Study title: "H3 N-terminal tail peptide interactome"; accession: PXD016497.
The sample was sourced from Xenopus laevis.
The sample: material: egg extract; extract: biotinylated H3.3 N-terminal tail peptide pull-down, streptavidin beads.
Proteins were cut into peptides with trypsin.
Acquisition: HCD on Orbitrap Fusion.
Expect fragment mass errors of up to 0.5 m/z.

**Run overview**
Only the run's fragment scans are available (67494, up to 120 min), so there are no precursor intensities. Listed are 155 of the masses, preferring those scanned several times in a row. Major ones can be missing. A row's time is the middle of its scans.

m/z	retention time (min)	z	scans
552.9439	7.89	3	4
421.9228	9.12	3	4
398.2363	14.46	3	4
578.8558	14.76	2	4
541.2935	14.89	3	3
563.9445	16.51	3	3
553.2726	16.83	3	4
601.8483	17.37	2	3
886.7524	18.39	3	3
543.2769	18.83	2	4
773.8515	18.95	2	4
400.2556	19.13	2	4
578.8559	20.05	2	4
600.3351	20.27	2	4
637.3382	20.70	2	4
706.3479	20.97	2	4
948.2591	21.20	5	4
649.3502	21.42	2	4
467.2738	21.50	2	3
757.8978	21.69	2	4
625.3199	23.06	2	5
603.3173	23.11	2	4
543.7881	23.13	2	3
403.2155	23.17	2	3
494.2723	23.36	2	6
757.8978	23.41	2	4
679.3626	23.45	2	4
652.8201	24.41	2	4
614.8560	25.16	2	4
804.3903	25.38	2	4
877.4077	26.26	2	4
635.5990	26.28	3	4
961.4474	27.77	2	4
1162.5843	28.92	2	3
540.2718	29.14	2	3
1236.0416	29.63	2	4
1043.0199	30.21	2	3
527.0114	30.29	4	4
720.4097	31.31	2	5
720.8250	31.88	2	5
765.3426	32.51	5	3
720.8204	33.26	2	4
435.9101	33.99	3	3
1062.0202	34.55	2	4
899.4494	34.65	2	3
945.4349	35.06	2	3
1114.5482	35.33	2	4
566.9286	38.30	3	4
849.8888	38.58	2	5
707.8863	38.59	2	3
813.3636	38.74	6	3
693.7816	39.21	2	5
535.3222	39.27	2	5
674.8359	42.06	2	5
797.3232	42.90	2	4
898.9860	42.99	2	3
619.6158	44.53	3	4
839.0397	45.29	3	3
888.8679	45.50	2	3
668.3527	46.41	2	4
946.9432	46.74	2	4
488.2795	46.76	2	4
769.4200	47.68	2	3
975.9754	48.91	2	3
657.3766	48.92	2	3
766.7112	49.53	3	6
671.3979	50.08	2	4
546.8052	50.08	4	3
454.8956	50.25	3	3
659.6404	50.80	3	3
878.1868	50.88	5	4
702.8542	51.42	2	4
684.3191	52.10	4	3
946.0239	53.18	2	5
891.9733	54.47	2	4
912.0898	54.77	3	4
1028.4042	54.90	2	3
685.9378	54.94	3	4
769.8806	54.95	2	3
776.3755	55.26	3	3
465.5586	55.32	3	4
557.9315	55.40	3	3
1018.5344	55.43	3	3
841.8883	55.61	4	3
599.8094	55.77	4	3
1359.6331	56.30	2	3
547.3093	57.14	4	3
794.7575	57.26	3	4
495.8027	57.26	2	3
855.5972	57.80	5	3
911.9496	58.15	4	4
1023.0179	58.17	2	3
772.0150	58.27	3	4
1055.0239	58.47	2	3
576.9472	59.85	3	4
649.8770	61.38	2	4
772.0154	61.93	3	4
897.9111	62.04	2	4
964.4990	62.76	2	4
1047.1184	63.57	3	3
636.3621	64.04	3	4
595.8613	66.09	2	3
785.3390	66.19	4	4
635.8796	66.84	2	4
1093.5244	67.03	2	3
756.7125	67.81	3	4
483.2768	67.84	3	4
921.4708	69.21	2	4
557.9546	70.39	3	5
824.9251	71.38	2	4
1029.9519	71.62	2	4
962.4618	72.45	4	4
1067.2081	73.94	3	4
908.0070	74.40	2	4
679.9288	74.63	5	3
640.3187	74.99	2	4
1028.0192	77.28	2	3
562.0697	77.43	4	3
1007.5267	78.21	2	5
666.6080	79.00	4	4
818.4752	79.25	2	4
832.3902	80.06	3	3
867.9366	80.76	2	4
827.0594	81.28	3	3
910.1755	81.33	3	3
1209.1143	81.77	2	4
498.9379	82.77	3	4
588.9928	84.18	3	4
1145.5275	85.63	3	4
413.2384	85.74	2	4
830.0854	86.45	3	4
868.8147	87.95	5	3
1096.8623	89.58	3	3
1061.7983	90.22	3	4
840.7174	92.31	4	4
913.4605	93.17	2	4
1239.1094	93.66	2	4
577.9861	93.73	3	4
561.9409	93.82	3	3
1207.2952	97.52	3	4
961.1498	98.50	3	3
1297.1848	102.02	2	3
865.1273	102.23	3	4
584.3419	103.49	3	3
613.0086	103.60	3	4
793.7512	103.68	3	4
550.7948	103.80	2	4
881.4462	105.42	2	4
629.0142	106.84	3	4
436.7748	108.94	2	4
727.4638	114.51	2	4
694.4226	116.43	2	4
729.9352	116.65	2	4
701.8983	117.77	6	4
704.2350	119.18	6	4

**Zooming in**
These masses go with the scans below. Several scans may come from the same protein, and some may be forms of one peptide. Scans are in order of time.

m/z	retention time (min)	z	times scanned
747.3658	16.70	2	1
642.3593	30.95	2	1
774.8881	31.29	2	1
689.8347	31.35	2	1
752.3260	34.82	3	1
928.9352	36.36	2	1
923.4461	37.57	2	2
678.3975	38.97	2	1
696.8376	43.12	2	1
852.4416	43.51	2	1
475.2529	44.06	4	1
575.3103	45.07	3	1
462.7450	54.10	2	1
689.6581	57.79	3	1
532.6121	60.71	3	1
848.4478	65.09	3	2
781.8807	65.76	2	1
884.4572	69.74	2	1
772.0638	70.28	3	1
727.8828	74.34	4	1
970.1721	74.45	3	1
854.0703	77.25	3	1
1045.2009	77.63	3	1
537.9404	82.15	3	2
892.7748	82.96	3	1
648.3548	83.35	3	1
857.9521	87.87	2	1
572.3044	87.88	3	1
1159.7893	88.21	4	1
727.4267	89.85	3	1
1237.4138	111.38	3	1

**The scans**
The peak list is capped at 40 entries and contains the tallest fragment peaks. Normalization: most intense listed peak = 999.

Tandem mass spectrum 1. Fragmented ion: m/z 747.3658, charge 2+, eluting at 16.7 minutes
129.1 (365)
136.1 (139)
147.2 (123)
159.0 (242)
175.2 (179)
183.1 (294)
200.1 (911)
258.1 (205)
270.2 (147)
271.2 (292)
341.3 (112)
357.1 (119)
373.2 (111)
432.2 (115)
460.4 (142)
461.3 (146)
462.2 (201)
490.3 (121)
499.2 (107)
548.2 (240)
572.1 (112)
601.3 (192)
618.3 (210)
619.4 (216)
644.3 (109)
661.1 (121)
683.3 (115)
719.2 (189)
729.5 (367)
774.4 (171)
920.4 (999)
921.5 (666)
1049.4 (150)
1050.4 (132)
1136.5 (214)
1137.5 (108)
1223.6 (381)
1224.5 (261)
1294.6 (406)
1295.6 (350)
Candidate: AQASSEPFQSSNIK
Posterior probability: 99%
Source protein: Uncharacterized protein (XELAEV_18020865mg, A0A974HR29)
Ions assigned:
m/z 920.4: y8
m/z 200.1: b2
m/z 921.5: y8 isotope
m/z 1294.6: y12
m/z 1223.6: y11
m/z 129.1: y1-H2O
m/z 1295.6: y12 isotope
m/z 183.1: b2-NH3
m/z 271.2: b3
m/z 1224.5: y11 isotope
m/z 548.2: y5
m/z 1136.5: y10
m/z 1049.4: y9
m/z 461.3: y4
m/z 147.2: y1
m/z 357.1: y3-NH3
m/z 341.3: b4-NH3
m/z 1137.5: y10 isotope

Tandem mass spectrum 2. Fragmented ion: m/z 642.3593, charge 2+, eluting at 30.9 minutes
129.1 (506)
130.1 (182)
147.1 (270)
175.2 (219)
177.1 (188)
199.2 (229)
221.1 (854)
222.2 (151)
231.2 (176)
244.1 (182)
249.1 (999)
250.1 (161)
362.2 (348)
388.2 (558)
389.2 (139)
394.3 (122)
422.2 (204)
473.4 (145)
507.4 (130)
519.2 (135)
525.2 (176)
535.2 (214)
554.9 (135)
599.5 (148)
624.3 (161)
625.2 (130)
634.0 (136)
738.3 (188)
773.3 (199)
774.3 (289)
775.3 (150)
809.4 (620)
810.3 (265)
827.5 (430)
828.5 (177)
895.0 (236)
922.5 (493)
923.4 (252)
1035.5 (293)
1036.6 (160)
Candidate: TFIIANVHPGSK
Posterior probability: 99%
Source protein: Kinesin-like protein KIF15-B (kif15-b, Q498L9)
Ions assigned:
m/z 249.1: b2
m/z 221.1: a2
m/z 809.4: y8
m/z 388.2: y4
m/z 129.1: y1-H2O
m/z 922.5: y9
m/z 362.2: b3
m/z 1035.5: y10
m/z 147.1: y1
m/z 810.3: y8 isotope
m/z 923.4: y9 isotope
m/z 738.3: y7
m/z 525.2: y5
m/z 624.3: y6
m/z 1036.6: y10 isotope
m/z 389.2: y4 isotope

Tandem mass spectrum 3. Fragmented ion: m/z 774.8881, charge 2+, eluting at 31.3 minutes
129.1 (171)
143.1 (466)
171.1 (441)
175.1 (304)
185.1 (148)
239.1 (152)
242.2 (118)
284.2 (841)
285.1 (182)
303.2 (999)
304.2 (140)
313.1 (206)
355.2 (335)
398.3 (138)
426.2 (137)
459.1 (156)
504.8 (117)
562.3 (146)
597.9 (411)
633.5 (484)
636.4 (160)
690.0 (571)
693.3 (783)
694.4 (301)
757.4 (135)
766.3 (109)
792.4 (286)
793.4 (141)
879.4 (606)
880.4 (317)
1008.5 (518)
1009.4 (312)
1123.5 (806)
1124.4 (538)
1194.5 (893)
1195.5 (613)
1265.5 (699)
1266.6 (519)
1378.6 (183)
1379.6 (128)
Candidate: GILAADESVGSMDKR
Posterior probability: 99%
Source protein: Fructose-bisphosphate aldolase (aldoc.L, Q9PSX0)
Ions assigned:
m/z 303.2: y2
m/z 1194.5: y11
m/z 284.2: b3
m/z 1123.5: y10
m/z 693.3: y6
m/z 1265.5: y12
m/z 1195.5: y11 isotope
m/z 879.4: y8
m/z 690.0: y13²⁺
m/z 1124.4: y10 isotope
m/z 1266.6: y12 isotope
m/z 1008.5: y9
m/z 633.5: y12²⁺
m/z 143.1: a2
m/z 171.1: b2
m/z 597.9: y11²⁺
m/z 355.2: b4
m/z 880.4: y8 isotope
m/z 1009.4: y9 isotope
m/z 175.1: y1
m/z 694.4: y6 isotope
m/z 792.4: y7
m/z 1378.6: y13
m/z 636.4: y5
m/z 562.3: y10²⁺
m/z 793.4: y7 isotope
m/z 398.3: a5
m/z 426.2: b5
m/z 757.4: b8
m/z 1379.6: y13 isotope
m/z 504.8: y9²⁺

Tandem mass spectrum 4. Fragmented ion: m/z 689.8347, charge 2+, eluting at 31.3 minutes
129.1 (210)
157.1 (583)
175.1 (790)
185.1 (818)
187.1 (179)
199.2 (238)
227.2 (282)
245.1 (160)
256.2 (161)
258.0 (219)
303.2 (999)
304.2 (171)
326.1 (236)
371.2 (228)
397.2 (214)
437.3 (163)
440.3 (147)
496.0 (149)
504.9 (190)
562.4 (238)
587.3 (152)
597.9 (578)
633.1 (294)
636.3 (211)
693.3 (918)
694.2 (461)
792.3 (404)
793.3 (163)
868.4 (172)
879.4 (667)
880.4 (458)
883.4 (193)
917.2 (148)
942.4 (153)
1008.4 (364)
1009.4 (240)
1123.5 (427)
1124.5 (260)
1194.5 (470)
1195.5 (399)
Relative to scan 3, this peptide measures about 170.11 Da lighter. Shared peaks include scan 3's y8, y9, y9²⁺, y10, y10²⁺, y11, y11²⁺ and y12²⁺. Shifted by that mass: that scan's b4 to 185.1 (b2 here), b5 to 256.2 (b3 here), b8 to 587.3 (b6 here).
Candidate: LAADESVGSMDKR
Posterior probability: 99%
Source protein: Fructose-bisphosphate aldolase (aldoc.L, Q9PSX0)
Ions assigned:
m/z 303.2: y2
m/z 693.3: y6
m/z 185.1: b2
m/z 175.1: y1
m/z 879.4: y8
m/z 157.1: a2
m/z 597.9: y11²⁺
m/z 1194.5: y11
m/z 694.2: y6 isotope
m/z 880.4: y8 isotope
m/z 1123.5: y10
m/z 792.3: y7
m/z 1195.5: y11 isotope
m/z 1008.4: y9
m/z 633.1: y12²⁺
m/z 1124.5: y10 isotope
m/z 1009.4: y9 isotope
m/z 562.4: y10²⁺
m/z 371.2: b4
m/z 397.2: y7²⁺
m/z 636.3: y5
m/z 504.9: y9²⁺
m/z 793.3: y7 isotope
m/z 256.2: b3
m/z 587.3: b6
m/z 440.3: y8²⁺

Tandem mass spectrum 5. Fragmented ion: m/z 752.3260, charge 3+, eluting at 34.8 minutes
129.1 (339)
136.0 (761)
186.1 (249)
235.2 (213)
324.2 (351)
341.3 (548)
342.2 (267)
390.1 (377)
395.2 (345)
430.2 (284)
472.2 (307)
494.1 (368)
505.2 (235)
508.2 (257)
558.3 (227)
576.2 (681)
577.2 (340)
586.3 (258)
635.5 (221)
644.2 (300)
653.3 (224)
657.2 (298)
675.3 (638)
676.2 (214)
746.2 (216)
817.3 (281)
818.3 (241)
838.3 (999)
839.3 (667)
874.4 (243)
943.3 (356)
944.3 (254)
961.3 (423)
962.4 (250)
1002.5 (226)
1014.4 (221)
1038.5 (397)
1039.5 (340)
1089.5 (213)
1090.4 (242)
Candidate: YEHSGDGAGSAGQSLYVAN(+0.98)HAY
Posterior probability: 98%
Source protein: Fructose-bisphosphate aldolase (aldoc.L, Q9PSX0)
Ions assigned:
m/z 838.3: y7
m/z 136.0: imm(Y)
m/z 576.2: y5
m/z 839.3: y7 isotope
m/z 675.3: y6
m/z 961.3: b10
m/z 1038.5: y9
m/z 390.1: y3
m/z 943.3: b10-H2O
m/z 577.2: y5 isotope
m/z 657.2: y6-H2O
m/z 430.2: b3
m/z 817.3: b8
m/z 508.2: b11-H2O²⁺ or b11-NH3²⁺
m/z 944.3: b10-H2O isotope
m/z 962.4: b10 isotope
m/z 874.4: b9
m/z 505.2: y4
m/z 1014.4: b11-H2O
m/z 746.2: b7
m/z 676.2: y6 isotope
m/z 1089.5: b12

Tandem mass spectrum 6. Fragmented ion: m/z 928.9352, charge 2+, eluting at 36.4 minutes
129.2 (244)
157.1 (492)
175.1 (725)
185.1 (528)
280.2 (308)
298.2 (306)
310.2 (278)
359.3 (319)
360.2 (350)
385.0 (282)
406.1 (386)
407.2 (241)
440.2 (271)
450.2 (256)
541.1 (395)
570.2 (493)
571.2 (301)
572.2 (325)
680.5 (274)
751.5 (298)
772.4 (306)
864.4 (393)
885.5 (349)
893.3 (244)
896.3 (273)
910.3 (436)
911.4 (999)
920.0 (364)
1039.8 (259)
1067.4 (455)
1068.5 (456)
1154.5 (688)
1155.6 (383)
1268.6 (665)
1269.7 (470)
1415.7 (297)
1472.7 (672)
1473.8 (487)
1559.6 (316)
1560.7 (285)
Candidate: SPLSGFNSSSAAEATSSTR
Posterior probability: 99%
Source protein: Activating transcription factor 7-interacting protein 1 isoform X1 (atf7ip.S, A0A8J1KJM5)
Ions assigned:
m/z 175.1: y1
m/z 1154.5: y12
m/z 1472.7: y15
m/z 1268.6: y13
m/z 185.1: b2
m/z 157.1: a2
m/z 1473.8: y15 isotope
m/z 1269.7: y13 isotope
m/z 1067.4: y11
m/z 1155.6: y12 isotope
m/z 920.0: parent-H2O²⁺
m/z 885.5: y18²⁺
m/z 1559.6: y16
m/z 280.2: b3-H2O
m/z 298.2: b3
m/z 772.4: b8-H2O
m/z 751.5: y7
m/z 1415.7: y14
m/z 1560.7: y16 isotope
m/z 385.0: b4
m/z 450.2: y4
m/z 893.3: y9

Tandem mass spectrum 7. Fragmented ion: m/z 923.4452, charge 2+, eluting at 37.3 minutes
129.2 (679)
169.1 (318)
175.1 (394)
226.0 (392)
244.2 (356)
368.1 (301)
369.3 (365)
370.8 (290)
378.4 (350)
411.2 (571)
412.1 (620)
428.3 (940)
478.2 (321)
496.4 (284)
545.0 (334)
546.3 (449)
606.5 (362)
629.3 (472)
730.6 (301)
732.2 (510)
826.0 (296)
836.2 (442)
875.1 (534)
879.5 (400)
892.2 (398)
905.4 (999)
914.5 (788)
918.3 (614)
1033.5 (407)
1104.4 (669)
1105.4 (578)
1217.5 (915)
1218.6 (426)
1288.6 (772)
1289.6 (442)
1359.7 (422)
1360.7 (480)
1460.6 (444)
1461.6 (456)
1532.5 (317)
Candidate: KGEATAALADADADLEER
Posterior probability: 99%
Source protein: Charged multivesicular body protein 2a (chmp2a, Q6IP52)
Ions assigned:
m/z 1217.5: y11
m/z 914.5: parent-H2O²⁺
m/z 1288.6: y12
m/z 1104.4: y10
m/z 918.3: y8
m/z 1105.4: y10 isotope
m/z 732.2: y6
m/z 629.3: b7
m/z 1461.6: y14 isotope
m/z 546.3: y4
m/z 1460.6: y14
m/z 1289.6: y12 isotope
m/z 1218.6: y11 isotope
m/z 1359.7: y13
m/z 1033.5: y9
m/z 175.1: y1
m/z 169.1: b2-NH3
m/z 368.1: b4-H2O

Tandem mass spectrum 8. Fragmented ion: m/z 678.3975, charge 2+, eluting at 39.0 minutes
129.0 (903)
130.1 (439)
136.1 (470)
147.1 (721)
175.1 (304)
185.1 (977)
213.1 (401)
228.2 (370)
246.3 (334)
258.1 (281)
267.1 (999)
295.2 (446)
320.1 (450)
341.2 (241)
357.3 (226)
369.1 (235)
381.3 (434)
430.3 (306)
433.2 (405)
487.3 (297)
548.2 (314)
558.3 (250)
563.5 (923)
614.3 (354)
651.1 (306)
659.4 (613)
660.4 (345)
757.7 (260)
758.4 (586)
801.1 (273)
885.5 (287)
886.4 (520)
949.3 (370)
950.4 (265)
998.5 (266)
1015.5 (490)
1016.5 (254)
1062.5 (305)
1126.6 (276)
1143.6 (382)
Candidate: IVQEQVTALQVK
Posterior probability: 99%
Source protein: Kinesin-like protein KIF15-B (kif15-b, Q498L9)
Ions assigned:
m/z 185.1: a2
m/z 129.0: y1-H2O
m/z 147.1: y1
m/z 659.4: y6
m/z 758.4: y7
m/z 886.4: y8
m/z 1015.5: y9
m/z 213.1: b2
m/z 1143.6: y10
m/z 228.2: y2-H2O
m/z 660.4: y6 isotope
m/z 246.3: y2
m/z 487.3: y4
m/z 1126.6: y10-NH3
m/z 998.5: y9-NH3
m/z 1016.5: y9 isotope
m/z 558.3: y5
m/z 341.2: b3
m/z 357.3: y3-NH3

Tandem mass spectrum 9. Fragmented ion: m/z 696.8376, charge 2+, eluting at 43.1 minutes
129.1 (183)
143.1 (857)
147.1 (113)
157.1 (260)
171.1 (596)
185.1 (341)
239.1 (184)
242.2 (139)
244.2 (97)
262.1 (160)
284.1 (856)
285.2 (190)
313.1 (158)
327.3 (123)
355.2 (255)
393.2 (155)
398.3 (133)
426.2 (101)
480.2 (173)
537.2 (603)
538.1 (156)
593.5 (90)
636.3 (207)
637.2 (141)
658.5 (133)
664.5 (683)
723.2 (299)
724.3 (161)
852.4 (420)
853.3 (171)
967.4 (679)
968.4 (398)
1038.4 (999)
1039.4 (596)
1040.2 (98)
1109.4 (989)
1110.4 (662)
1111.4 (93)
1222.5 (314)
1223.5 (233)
Compared with scan 3, the neutral mass is about 156.10 Da lighter. Shared peaks include that scan's b2, b3, b4 and b5. Moved by the same mass: scan 3's y2 to 147.1 (y1 here), y5 to 480.2 (y4 here), y6 to 537.2 (y5 here), y7 to 636.3 (y6 here), y8 to 723.2 (y7 here).
Candidate: GILAADESVGSMDK
Posterior probability: 99%
Source protein: Fructose-bisphosphate aldolase (aldoc.L, Q9PSX0)
Ions assigned:
m/z 1038.4: y10
m/z 1109.4: y11
m/z 143.1: a2
m/z 284.1: b3
m/z 967.4: y9
m/z 1110.4: y11 isotope
m/z 537.2: y5
m/z 171.1: b2
m/z 1039.4: y10 isotope
m/z 852.4: y8
m/z 968.4: y9 isotope
m/z 1222.5: y12
m/z 723.2: y7
m/z 355.2: b4
m/z 1223.5: y12 isotope
m/z 636.3: y6
m/z 129.1: y1-H2O
m/z 480.2: y4
m/z 853.3: y8 isotope
m/z 724.3: y7 isotope
m/z 262.1: y2
m/z 538.1: y5 isotope
m/z 393.2: y3
m/z 398.3: a5
m/z 147.1: y1
m/z 426.2: b5
m/z 244.2: y2-H2O

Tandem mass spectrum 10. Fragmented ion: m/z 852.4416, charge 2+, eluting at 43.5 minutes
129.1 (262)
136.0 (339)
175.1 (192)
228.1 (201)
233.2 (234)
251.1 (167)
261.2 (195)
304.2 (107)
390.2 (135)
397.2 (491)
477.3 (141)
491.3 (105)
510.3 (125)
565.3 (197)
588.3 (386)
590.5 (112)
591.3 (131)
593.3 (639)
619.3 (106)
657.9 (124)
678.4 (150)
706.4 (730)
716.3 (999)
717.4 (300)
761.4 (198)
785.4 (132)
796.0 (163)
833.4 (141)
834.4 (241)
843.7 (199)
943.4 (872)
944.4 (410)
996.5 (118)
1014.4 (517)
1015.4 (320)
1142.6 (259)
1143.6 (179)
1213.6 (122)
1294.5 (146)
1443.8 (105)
Candidate: IFETAKAPVQWEER
Posterior probability: 99%
Source protein: Isocitrate dehydrogenase [NAD] subunit, mitochondrial (idh3a.L, A0A8J0URS2)
Ions assigned:
m/z 943.4: y7
m/z 1014.4: y8
m/z 944.4: y7 isotope
m/z 1015.4: y8 isotope
m/z 1142.6: y9
m/z 233.2: a2
m/z 843.7: parent-H2O²⁺
m/z 761.4: b7
m/z 261.2: b2
m/z 175.1: y1
m/z 1143.6: y9 isotope
m/z 796.0: y13²⁺
m/z 390.2: b3
m/z 657.9: y11²⁺
m/z 1213.6: y10
m/z 996.5: y8-H2O
m/z 304.2: y2
m/z 619.3: y4
m/z 491.3: b4
m/z 1443.8: y12

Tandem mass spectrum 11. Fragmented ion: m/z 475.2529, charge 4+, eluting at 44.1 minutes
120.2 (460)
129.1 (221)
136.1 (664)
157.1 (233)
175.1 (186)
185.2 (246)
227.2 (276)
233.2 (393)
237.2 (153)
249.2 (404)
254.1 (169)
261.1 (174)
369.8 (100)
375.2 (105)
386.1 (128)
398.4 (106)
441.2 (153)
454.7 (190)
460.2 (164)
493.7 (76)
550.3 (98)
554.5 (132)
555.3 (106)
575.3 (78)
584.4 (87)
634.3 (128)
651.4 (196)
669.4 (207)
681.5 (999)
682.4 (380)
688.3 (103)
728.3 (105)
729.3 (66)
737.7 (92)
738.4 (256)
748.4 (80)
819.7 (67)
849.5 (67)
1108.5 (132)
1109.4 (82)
Candidate: FLYLPRPPADSSLHER
Posterior probability: 99%
Source protein: Solute carrier family 12 member 9 (slc12a9, Q0VGW6)
Ions assigned:
m/z 681.5: y12²⁺
m/z 136.1: imm(Y)
m/z 120.2: imm(F)
m/z 233.2: a2
m/z 157.1: y1-H2O
m/z 454.7: y12³⁺
m/z 175.1: y1
m/z 261.1: b2
m/z 441.2: y3
m/z 1108.5: y10
m/z 554.5: y4 or y10²⁺
m/z 634.3: b5
m/z 728.3: y6
m/z 584.4: y15³⁺
m/z 1109.4: y10 isotope
m/z 575.3: b15³⁺
m/z 819.7: y14²⁺

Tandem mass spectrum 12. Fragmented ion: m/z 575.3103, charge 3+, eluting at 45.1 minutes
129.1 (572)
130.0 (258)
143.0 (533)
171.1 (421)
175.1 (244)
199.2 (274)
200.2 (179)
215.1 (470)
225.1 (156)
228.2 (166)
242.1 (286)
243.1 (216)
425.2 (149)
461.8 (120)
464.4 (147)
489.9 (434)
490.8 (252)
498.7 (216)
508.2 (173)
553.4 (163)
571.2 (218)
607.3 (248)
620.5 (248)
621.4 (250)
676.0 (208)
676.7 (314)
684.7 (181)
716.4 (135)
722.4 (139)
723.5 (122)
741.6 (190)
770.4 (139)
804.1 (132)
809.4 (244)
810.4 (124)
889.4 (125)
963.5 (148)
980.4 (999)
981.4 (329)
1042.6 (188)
Candidate: ELLQVVDENMHLRK
Posterior probability: 99%
Source protein: Kinesin-like protein KIF15-B (kif15-b, Q498L9) (or a close relative)
Ions assigned:
m/z 129.1: y1-H2O
m/z 215.1: a2
m/z 571.2: y9²⁺
m/z 676.0: y11-H2O²⁺
m/z 741.6: y12²⁺
m/z 1042.6: y8
m/z 684.7: y11²⁺ or y5
m/z 553.4: y4
m/z 225.1: b2-H2O

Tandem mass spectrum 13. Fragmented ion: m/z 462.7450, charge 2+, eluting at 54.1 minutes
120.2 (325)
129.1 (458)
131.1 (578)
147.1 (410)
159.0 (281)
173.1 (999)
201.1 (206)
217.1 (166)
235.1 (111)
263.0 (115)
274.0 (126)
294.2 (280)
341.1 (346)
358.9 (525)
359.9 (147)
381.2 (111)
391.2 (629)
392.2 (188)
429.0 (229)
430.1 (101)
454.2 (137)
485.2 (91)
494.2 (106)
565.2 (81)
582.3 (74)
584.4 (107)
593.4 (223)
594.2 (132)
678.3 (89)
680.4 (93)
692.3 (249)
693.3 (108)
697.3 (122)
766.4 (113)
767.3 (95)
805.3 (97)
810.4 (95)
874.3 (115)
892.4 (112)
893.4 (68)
Candidate: SADFIPFK
Posterior probability: 98%
Source protein: Galectin (XELAEV_18022128mg, A0A974HN54)
Ions assigned:
m/z 391.2: y3
m/z 131.1: a2
m/z 129.1: y1-H2O
m/z 147.1: y1
m/z 120.2: imm(F)
m/z 159.0: b2
m/z 294.2: y2
m/z 392.2: y3 isotope
m/z 274.0: b3
m/z 766.4: y6

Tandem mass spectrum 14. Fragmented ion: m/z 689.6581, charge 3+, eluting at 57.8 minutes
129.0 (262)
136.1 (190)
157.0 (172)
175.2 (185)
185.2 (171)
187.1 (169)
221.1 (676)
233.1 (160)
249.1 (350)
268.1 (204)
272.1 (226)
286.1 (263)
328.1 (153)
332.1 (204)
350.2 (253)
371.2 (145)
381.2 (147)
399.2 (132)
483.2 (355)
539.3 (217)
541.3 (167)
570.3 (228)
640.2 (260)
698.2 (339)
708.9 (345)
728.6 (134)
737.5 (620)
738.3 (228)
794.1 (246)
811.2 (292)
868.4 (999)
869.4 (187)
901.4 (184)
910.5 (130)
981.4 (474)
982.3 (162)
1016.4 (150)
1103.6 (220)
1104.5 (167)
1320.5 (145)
Candidate: TFTMLGPSESDNFTHNLR
Posterior probability: 99%
Source protein: Kinesin-like protein KIF15-B (kif15-b, Q498L9) (or a close relative)
Ions assigned:
m/z 221.1: a2
m/z 737.5: y13²⁺
m/z 483.2: b9²⁺
m/z 249.1: b2
m/z 708.9: y12²⁺
m/z 350.2: b3
m/z 794.1: y14²⁺
m/z 1103.6: y9
m/z 539.3: y4
m/z 332.1: b3-H2O
m/z 175.2: y1
m/z 901.4: y7
m/z 157.0: y1-H2O
m/z 1104.5: y9 isotope
m/z 1016.4: y8

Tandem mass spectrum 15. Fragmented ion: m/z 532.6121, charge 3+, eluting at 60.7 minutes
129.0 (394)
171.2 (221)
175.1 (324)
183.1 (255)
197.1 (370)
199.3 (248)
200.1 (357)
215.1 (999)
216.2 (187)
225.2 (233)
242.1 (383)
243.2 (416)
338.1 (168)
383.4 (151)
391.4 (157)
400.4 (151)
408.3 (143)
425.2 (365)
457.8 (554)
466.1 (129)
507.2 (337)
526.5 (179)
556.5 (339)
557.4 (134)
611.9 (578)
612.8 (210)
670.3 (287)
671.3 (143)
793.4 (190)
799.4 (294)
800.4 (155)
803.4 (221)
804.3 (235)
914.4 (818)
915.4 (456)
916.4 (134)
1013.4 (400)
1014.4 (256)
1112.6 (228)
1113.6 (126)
Relative to scan 12, this peptide measures about 128.09 Da lighter. Moved by the same mass, divided by the ion's charge: that scan's y4 to 425.2 (y3 here), y8 to 914.4 (y7 here), y9²⁺ to 507.2 (y8²⁺ here).
Candidate: ELLQVVDENMHLR
Posterior probability: 99%
Source protein: Kinesin-like protein KIF15-B (kif15-b, Q498L9) (or a close relative)
Ions assigned:
m/z 215.1: a2
m/z 914.4: y7
m/z 611.9: y10-H2O²⁺
m/z 457.8: y7²⁺
m/z 915.4: y7 isotope
m/z 243.2: b2
m/z 1013.4: y8
m/z 425.2: y3
m/z 556.5: y9²⁺
m/z 507.2: y8²⁺
m/z 175.1: y1
m/z 799.4: y6
m/z 670.3: y5
m/z 1014.4: y8 isotope
m/z 225.2: b2-H2O
m/z 1112.6: y9
m/z 338.1: b3-H2O
m/z 800.4: y6 isotope
m/z 400.4: y6²⁺
m/z 671.3: y5 isotope
m/z 408.3: y3-NH3 or y10-H2O³⁺
m/z 1113.6: y9 isotope

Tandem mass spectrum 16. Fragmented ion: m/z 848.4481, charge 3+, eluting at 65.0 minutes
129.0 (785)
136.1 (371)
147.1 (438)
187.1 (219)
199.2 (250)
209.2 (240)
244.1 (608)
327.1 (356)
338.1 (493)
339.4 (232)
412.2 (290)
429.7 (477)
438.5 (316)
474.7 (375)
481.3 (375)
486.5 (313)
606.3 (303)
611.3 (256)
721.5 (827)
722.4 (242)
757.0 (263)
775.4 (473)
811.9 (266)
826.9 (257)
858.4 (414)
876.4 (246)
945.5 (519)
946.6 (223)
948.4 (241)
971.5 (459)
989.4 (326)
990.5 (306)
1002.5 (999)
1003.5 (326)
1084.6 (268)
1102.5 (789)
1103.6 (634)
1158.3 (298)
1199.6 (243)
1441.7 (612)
Candidate: SNHVHTVTLIPGDGIGPEISAAVMK
Posterior probability: 90%
Source protein: Isocitrate dehydrogenase [NAD] subunit, mitochondrial (idh3a.L, A0A8J0URS2)
Ions assigned:
m/z 1002.5: y10
m/z 721.5: y15²⁺
m/z 1102.5: b10
m/z 129.0: y1-H2O
m/z 1103.6: b10 isotope
m/z 1441.7: y15
m/z 945.5: y9
m/z 775.4: b7
m/z 971.5: b9-H2O
m/z 147.1: y1
m/z 858.4: b8-H2O
m/z 1003.5: y10 isotope
m/z 989.4: b9
m/z 606.3: y6
m/z 876.4: b8
m/z 1199.6: b11 or b24²⁺
m/z 946.6: y9 isotope

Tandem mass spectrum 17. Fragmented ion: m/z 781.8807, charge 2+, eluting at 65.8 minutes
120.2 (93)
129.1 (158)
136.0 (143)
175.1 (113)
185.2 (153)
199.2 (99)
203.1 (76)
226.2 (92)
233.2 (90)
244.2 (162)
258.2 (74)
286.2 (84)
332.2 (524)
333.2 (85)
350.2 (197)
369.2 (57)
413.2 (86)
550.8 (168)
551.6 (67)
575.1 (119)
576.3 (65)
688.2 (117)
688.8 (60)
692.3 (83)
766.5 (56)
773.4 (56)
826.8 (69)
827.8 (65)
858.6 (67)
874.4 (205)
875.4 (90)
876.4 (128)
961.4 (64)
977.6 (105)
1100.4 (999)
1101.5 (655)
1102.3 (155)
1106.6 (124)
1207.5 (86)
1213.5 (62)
Candidate: TTFLPEGELPECAR
Posterior probability: 99%
Source protein: Protein DDI1 homolog 2 (ddi2, Q7ZYA7)
Ions assigned:
m/z 1100.4: y10
m/z 1101.5: y10 isotope
m/z 332.2: b3-H2O
m/z 874.4: y8
m/z 350.2: b3
m/z 550.8: y10²⁺
m/z 185.2: b2-H2O
m/z 575.1: y5
m/z 175.1: y1
m/z 120.2: imm(F)
m/z 875.4: b8
m/z 203.1: b2
m/z 1213.5: y11

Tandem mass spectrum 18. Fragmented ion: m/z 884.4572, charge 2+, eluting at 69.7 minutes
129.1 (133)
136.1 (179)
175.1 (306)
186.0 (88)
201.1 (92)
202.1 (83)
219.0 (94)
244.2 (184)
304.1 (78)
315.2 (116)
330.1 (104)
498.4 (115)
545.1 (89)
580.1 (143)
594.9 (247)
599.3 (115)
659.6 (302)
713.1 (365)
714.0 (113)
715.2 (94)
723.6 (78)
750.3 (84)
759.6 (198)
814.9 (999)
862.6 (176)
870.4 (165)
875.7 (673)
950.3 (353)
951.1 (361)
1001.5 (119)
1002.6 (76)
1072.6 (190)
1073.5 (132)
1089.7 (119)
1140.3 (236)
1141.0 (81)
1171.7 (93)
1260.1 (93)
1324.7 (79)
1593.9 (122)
Candidate: YSAEEVAMATVTALRR
Posterior probability: 99%
Source protein: Fructose-bisphosphate aldolase (aldoc.L, Q9PSX0)
Ions assigned:
m/z 875.7: parent-H2O²⁺
m/z 175.1: y1
m/z 659.6: y12²⁺
m/z 594.9: y11²⁺
m/z 759.6: y14²⁺
m/z 1072.6: y10-NH3
m/z 870.4: y8-NH3
m/z 580.1: b5
m/z 1073.5: y10-NH3 isotope
m/z 1593.9: b15
m/z 1001.5: y9-NH3
m/z 1089.7: y10
m/z 498.4: y4-NH3
m/z 599.3: y5-NH3
m/z 1171.7: y11-NH3
m/z 750.3: b7
m/z 1324.7: b13
m/z 304.1: b3-H2O
m/z 1002.6: y9-NH3 isotope

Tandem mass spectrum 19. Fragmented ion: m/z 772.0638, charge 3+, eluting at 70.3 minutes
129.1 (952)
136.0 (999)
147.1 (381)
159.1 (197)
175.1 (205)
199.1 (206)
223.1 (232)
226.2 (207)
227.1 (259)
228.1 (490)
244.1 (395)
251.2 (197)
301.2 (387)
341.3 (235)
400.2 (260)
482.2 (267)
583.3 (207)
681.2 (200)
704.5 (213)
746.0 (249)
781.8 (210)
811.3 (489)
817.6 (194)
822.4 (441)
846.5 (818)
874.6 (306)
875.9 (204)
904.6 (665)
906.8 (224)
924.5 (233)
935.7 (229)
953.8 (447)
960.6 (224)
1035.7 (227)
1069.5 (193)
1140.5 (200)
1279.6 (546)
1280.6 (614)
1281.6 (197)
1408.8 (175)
Candidate: ASSYVDNAVKPLFQLQNEYK
Posterior probability: 90%
Source protein: Conserved oligomeric Golgi complex subunit 2 (XELAEV_18029057mg, A0A974HH98)
Ions assigned:
m/z 136.0: imm(Y)
m/z 129.1: y1-H2O
m/z 846.5: y14²⁺
m/z 1279.6: y10
m/z 228.1: b3-H2O
m/z 953.8: y16²⁺
m/z 147.1: y1
m/z 341.3: y5²⁺
m/z 704.5: y11²⁺
m/z 681.2: y5
m/z 159.1: b2
m/z 817.6: b15²⁺
m/z 1069.5: y8

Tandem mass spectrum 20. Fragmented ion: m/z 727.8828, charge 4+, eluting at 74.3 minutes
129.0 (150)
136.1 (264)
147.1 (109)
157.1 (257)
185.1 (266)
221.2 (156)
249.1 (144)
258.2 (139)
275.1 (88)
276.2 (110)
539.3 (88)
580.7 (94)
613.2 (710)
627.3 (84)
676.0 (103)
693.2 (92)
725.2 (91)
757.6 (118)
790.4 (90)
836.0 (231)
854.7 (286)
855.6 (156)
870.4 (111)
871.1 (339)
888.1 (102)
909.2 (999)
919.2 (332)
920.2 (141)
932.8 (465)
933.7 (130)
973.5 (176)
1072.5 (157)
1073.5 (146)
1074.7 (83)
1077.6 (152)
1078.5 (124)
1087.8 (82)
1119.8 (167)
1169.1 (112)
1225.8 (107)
Candidate: LAYGPGREEVPPEEIADRELAEVLQK
Posterior probability: 90%
Source protein: Protein DDI1 homolog 2 (ddi2, Q7ZYA7)
Ions assigned:
m/z 909.2: y24³⁺
m/z 613.2: y16³⁺
m/z 932.8: y25³⁺
m/z 919.2: y16²⁺
m/z 854.7: y23³⁺ or b16²⁺
m/z 185.1: b2
m/z 136.1: imm(Y)
m/z 157.1: a2
m/z 973.5: b9
m/z 1072.5: b10
m/z 129.0: y1-H2O
m/z 258.2: y2-NH3
m/z 757.6: y13²⁺
m/z 870.4: y15²⁺
m/z 147.1: y1
m/z 580.7: y15³⁺
m/z 693.2: y12²⁺
m/z 275.1: y2

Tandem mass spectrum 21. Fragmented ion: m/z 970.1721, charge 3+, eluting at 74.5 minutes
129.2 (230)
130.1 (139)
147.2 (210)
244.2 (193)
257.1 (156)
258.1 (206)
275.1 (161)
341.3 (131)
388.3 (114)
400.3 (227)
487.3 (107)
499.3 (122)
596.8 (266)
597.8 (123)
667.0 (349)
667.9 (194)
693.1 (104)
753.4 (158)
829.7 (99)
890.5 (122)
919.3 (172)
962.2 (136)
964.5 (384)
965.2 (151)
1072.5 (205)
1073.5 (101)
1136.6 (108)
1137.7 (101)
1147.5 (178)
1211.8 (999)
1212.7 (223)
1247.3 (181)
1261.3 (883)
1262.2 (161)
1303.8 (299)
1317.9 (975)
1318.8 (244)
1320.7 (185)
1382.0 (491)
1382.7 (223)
Same neutral mass as scan 20, at another charge and at about the same time. Recurring here: scan 20's b10, y1, y2, y12²⁺ and y16²⁺.
Candidate: LAYGPGREEVPPEEIADRELAEVLQK
Posterior probability: 90%
Source protein: Protein DDI1 homolog 2 (ddi2, Q7ZYA7)
Ions assigned:
m/z 1211.8: b22²⁺
m/z 1317.9: b24²⁺
m/z 1261.3: b23²⁺
m/z 1382.0: b25²⁺
m/z 964.5: parent-H2O³⁺
m/z 129.2: y1-H2O or y2-H2O²⁺
m/z 147.2: y1
m/z 258.1: y2-NH3
m/z 1072.5: b10
m/z 244.2: y4²⁺
m/z 1147.5: b21²⁺
m/z 919.3: y16²⁺
m/z 275.1: y2
m/z 257.1: y2-H2O
m/z 388.3: y3
m/z 487.3: y4
m/z 693.1: y12²⁺
m/z 1073.5: b10 isotope

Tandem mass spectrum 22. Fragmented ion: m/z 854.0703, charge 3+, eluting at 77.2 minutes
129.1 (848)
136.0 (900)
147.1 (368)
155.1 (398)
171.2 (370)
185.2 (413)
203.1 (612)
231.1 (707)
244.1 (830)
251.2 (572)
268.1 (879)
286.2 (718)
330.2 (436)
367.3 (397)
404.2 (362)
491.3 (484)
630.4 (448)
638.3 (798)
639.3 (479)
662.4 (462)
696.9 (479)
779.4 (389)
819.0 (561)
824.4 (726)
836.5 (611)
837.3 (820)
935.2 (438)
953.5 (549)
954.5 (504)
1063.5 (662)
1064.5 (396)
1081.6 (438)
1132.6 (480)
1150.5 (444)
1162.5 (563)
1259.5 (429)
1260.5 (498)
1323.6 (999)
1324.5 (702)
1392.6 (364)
Candidate: MFTFDHVANVDTTQESVFSSVAK
Posterior probability: 99%
Source protein: Kinesin-like protein KIF15-B (kif15-b, Q498L9)
Ions assigned:
m/z 129.1: y1-H2O
m/z 638.3: y6
m/z 824.4: y8
m/z 1063.5: b9
m/z 251.2: a2
m/z 1162.5: b10
m/z 953.5: y9
m/z 491.3: y5
m/z 1081.6: y10
m/z 1064.5: b9 isotope
m/z 779.4: b6
m/z 147.1: y1
m/z 404.2: y4

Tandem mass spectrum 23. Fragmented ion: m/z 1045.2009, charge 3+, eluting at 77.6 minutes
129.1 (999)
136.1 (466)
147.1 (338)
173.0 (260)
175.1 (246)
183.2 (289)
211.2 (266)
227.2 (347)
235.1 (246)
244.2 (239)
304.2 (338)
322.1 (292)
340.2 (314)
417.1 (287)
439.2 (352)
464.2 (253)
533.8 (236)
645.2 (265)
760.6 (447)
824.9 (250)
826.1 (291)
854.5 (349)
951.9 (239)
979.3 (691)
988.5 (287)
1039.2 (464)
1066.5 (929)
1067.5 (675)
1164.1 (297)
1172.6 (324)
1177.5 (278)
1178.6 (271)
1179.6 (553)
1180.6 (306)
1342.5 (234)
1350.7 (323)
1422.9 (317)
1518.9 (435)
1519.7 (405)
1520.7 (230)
Candidate: YASICQQNGIVPIVEPEILPDGEHDLKR
Posterior probability: 90%
Source protein: Fructose-bisphosphate aldolase (aldoc.L, Q9PSX0)
Ions assigned:
m/z 1066.5: y9
m/z 979.3: y17²⁺
m/z 1067.5: y9 isotope
m/z 1179.6: y10
m/z 136.1: imm(Y)
m/z 1039.2: parent-H2O³⁺
m/z 1518.9: y13
m/z 1519.7: y13 isotope
m/z 854.5: y7
m/z 304.2: b3-H2O
m/z 1180.6: y10 isotope
m/z 322.1: b3
m/z 417.1: b4-H2O
m/z 1177.5: b11
m/z 175.1: y1
m/z 235.1: b2
m/z 533.8: y9²⁺

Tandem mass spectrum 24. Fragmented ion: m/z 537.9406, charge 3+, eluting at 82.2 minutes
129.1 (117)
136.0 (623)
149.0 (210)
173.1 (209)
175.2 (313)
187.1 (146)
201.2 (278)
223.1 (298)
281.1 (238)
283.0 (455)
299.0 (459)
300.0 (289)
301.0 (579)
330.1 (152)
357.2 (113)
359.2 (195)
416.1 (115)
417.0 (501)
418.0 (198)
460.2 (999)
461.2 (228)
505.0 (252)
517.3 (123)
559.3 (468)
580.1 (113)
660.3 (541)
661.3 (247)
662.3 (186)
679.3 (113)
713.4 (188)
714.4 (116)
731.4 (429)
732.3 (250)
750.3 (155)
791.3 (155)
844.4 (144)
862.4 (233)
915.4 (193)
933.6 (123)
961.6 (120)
Against scan 18, this peptide measures about 156.10 Da lighter. The peaks in common include that scan's b5, b7 and y1. Moved by the same mass, divided by the ion's charge: that scan's y10 to 933.6 (y9 here), y11²⁺ to 517.3 (y10²⁺ here).
Candidate: YSAEEVAMATVTALR
Posterior probability: 99%
Source protein: Fructose-bisphosphate aldolase (aldoc.L, Q9PSX0)
Ions assigned:
m/z 460.2: y4
m/z 136.0: imm(Y)
m/z 660.3: y6
m/z 559.3: y5
m/z 731.4: y7
m/z 175.2: y1
m/z 223.1: a2
m/z 732.3: y7 isotope
m/z 862.4: y8
m/z 461.2: y4 isotope
m/z 359.2: y3
m/z 915.4: y9-H2O
m/z 713.4: y7-H2O
m/z 750.3: b7
m/z 844.4: y8-H2O
m/z 933.6: y9
m/z 517.3: y10²⁺
m/z 357.2: y7-H2O²⁺
m/z 679.3: b6
m/z 580.1: b5

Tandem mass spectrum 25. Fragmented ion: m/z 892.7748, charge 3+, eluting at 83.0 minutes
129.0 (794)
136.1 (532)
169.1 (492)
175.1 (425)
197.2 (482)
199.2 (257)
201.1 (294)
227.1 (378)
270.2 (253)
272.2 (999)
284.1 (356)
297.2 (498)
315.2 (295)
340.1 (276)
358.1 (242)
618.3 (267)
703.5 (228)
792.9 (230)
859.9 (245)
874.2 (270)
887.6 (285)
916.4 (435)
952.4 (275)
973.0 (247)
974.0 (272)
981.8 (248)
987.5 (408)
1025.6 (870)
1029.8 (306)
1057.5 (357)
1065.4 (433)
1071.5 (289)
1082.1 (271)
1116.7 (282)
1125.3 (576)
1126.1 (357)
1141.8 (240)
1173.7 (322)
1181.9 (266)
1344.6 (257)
Candidate: EGQISLSNNEQDNFIAELKEEIR
Posterior probability: 90%
Source protein: Kinesin-like protein KIF15-B (kif15-b, Q498L9)
Ions assigned:
m/z 1125.3: y19²⁺
m/z 297.2: b3-H2O
m/z 169.1: b2-H2O
m/z 916.4: y7
m/z 175.1: y1
m/z 987.5: y8
m/z 315.2: b3
m/z 1181.9: y20²⁺
m/z 1344.6: y11-NH3
m/z 270.2: y2-H2O
m/z 981.8: y16²⁺

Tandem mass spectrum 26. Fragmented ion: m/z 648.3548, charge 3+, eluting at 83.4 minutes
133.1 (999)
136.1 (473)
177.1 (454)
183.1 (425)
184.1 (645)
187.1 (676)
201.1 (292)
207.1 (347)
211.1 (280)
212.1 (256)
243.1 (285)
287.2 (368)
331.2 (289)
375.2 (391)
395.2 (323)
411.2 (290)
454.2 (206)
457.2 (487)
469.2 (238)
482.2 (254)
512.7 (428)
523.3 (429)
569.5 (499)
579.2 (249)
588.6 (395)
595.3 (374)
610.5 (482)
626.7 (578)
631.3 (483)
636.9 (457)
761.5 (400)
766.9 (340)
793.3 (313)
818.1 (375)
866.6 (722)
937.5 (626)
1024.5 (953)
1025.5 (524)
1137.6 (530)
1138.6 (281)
Candidate: NPPLAEALLSGDLEKFTK
Posterior probability: 90%
Source protein: Protein DDI1 homolog 2 (ddi2, Q7ZYA7)
Ions assigned:
m/z 1024.5: y9
m/z 866.6: y16²⁺
m/z 184.1: a2
m/z 937.5: y8
m/z 1137.6: y10
m/z 1025.5: y9 isotope
m/z 569.5: y10²⁺
m/z 610.5: y17³⁺
m/z 523.3: y4
m/z 512.7: y9²⁺
m/z 761.5: y14²⁺
m/z 818.1: y15²⁺
m/z 395.2: y3
m/z 1138.6: y10 isotope
m/z 469.2: y8²⁺

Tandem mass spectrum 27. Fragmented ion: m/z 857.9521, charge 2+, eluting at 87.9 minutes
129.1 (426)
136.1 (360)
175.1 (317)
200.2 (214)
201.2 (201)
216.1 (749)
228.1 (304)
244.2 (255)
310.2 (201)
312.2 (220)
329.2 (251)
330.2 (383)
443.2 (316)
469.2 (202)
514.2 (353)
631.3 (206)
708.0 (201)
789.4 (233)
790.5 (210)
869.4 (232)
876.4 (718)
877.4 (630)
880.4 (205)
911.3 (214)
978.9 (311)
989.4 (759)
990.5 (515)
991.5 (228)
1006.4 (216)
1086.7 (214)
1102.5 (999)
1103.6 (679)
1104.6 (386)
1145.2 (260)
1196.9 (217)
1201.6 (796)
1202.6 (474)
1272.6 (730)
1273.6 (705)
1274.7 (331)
Candidate: NTNLAVLISELNEER
Posterior probability: 99%
Source protein: Kinesin-like protein KIF15-B (kif15-b, Q498L9)
Ions assigned:
m/z 1102.5: y9
m/z 1201.6: y10
m/z 989.4: y8
m/z 216.1: b2
m/z 1272.6: y11
m/z 876.4: y7
m/z 1273.6: y11 isotope
m/z 1103.6: y9 isotope
m/z 990.5: y8 isotope
m/z 1202.6: y10 isotope
m/z 330.2: b3
m/z 514.2: b5
m/z 175.1: y1
m/z 443.2: b4
m/z 789.4: y6
m/z 312.2: b3-H2O

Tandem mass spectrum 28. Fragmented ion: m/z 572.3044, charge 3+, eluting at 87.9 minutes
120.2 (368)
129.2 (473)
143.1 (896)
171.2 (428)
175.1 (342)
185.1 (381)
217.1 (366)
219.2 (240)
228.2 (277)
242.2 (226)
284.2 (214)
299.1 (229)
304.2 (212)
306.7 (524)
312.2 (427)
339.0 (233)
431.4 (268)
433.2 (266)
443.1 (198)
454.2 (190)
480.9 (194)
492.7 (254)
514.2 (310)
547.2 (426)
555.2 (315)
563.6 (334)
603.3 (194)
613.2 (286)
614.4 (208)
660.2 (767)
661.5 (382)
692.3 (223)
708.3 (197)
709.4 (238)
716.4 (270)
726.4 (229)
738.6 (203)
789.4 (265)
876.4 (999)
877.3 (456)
The same neutral mass as scan 27, in a different charge state and at about the same time. Recurring here: that scan's b4, b5, y1, y6 and y7.
Candidate: NTNLAVLISELNEER
Posterior probability: 99%
Source protein: Kinesin-like protein KIF15-B (kif15-b, Q498L9)
Ions assigned:
m/z 876.4: y7
m/z 660.2: y5
m/z 877.3: y7 isotope
m/z 312.2: b3-H2O
m/z 547.2: y4
m/z 217.1: y3²⁺
m/z 175.1: y1
m/z 514.2: b5
m/z 613.2: b6
m/z 433.2: y3
m/z 789.4: y6
m/z 726.4: b7
m/z 304.2: y2
m/z 443.1: b4
m/z 708.3: b7-H2O

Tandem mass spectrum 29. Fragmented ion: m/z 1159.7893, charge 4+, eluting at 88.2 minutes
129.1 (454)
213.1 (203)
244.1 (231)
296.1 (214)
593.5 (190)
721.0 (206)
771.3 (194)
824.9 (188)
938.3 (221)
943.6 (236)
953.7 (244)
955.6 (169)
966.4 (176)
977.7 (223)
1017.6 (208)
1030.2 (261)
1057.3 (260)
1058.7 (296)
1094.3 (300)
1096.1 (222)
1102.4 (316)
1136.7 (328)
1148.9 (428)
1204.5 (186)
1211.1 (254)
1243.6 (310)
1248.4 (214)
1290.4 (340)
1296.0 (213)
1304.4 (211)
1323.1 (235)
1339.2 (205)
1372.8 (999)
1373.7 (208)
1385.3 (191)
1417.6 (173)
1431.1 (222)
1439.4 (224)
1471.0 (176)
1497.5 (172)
Candidate: unknown

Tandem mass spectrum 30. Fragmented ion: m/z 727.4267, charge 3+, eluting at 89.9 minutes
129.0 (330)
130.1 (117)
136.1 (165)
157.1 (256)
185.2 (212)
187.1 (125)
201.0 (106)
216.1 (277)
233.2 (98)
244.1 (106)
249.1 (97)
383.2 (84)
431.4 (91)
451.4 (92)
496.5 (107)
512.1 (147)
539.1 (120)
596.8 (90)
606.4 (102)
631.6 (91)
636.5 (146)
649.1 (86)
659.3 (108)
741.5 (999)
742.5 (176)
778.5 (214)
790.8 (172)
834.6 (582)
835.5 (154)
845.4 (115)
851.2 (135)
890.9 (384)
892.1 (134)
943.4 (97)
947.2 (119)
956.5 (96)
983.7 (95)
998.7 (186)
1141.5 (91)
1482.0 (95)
Candidate: ALSQLSVPLGQLREEVLSLK
Posterior probability: 90%
Source protein: Conserved oligomeric Golgi complex subunit 2 (XELAEV_18029057mg, A0A974HH98)
Ions assigned:
m/z 741.5: y13²⁺
m/z 834.6: y15²⁺
m/z 890.9: y16²⁺
m/z 129.0: y1-H2O
m/z 157.1: a2
m/z 778.5: b8-H2O
m/z 185.2: b2
m/z 998.7: y18²⁺
m/z 636.5: y11²⁺
m/z 539.1: b11-H2O²⁺
m/z 244.1: a3
m/z 956.5: y8-NH3
m/z 1482.0: y13
m/z 383.2: b4-NH3

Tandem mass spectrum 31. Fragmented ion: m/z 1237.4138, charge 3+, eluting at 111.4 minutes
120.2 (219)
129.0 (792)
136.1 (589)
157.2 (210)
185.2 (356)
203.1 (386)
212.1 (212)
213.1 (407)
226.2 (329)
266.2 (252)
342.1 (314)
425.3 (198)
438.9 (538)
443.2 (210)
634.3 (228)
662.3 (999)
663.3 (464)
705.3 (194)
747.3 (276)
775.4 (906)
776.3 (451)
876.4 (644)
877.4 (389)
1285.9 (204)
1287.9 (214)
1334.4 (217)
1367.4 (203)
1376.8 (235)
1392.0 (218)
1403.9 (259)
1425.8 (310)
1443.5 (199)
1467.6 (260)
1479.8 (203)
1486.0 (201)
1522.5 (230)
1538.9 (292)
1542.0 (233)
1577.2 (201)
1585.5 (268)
Candidate: unidentified

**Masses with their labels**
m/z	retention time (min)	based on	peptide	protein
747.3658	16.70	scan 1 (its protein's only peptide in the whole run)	AQASSEPFQSSNIK	Uncharacterized protein (A0A974HR29) (rests on one peptide)
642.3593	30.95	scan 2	TFIIANVHPGSK	kif15-b
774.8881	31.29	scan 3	GILAADESVGSMDKR	aldoc.L
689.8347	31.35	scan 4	LAADESVGSMDKR	aldoc.L
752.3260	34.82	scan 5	YEHSGDGAGSAGQSLYVAN(+0.98)HAY	aldoc.L
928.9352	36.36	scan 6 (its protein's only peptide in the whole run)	SPLSGFNSSSAAEATSSTR	atf7ip.S (rests on one peptide)
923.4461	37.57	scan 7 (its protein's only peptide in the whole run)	KGEATAALADADADLEER	chmp2a (rests on one peptide)
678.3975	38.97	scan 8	IVQEQVTALQVK	kif15-b
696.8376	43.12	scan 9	GILAADESVGSMDK	aldoc.L
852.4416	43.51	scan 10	IFETAKAPVQWEER	idh3a.L
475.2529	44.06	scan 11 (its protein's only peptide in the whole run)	FLYLPRPPADSSLHER	slc12a9 (rests on one peptide)
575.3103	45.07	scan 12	ELLQVVDENMHLRK	kif15-b (or a close relative)
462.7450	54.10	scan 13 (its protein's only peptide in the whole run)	SADFIPFK	Galectin (A0A974HN54) (rests on one peptide)
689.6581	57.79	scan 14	TFTMLGPSESDNFTHNLR	kif15-b (or a close relative)
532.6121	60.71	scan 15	ELLQVVDENMHLR	kif15-b (or a close relative)
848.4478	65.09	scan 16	SNHVHTVTLIPGDGIGPEISAAVMK	idh3a.L
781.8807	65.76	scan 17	TTFLPEGELPECAR	ddi2
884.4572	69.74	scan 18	YSAEEVAMATVTALRR	aldoc.L
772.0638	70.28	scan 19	ASSYVDNAVKPLFQLQNEYK	Conserved oligomeric Golgi complex subunit 2 (A0A974HH98)
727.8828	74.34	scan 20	LAYGPGREEVPPEEIADRELAEVLQK	ddi2
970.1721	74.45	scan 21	LAYGPGREEVPPEEIADRELAEVLQK	ddi2
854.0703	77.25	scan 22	MFTFDHVANVDTTQESVFSSVAK	kif15-b
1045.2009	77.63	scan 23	YASICQQNGIVPIVEPEILPDGEHDLKR	aldoc.L
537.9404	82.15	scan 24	YSAEEVAMATVTALR	aldoc.L
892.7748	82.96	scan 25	EGQISLSNNEQDNFIAELKEEIR	kif15-b
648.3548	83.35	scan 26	NPPLAEALLSGDLEKFTK	ddi2
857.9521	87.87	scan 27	NTNLAVLISELNEER	kif15-b
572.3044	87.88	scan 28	NTNLAVLISELNEER	kif15-b
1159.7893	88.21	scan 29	unassigned	-
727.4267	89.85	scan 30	ALSQLSVPLGQLREEVLSLK	Conserved oligomeric Golgi complex subunit 2 (A0A974HH98)
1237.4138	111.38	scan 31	unassigned	-

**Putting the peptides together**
- Scans 2, 8, 12, 14, 15, 22, 25, 27 and 28: 8 peptides of Kinesin-like protein KIF15-B (kif15-b, Q498L9). These scans cover residues 70-92, 117-134, 335-346, 480-502, 725-736, 934-947 and 1166-1180 of its 1387 residues. 3 of the peptides could also come from a close relative.
- Scans 3, 4, 5, 9, 18, 23 and 24: 7 peptides of Fructose-bisphosphate aldolase (aldoc.L, Q9PSX0). These scans cover residues 29-43, 174-201, 244-259 and 343-364 of its 364 residues.
- Scans 10 and 16: 2 peptides of Isocitrate dehydrogenase [NAD] subunit, mitochondrial (idh3a.L, A0A8J0URS2). These scans cover residues 44-82 of its 382 residues.
- Scans 17, 20, 21 and 26: 3 peptides of Protein DDI1 homolog 2 (ddi2, Q7ZYA7). These scans cover residues 150-167 and 344-383 of its 393 residues.
- Scans 19 and 30: 2 peptides of Conserved oligomeric Golgi complex subunit 2 (XELAEV_18029057mg, A0A974HH98). These scans cover residues 84-103 and 605-624 of its 736 residues.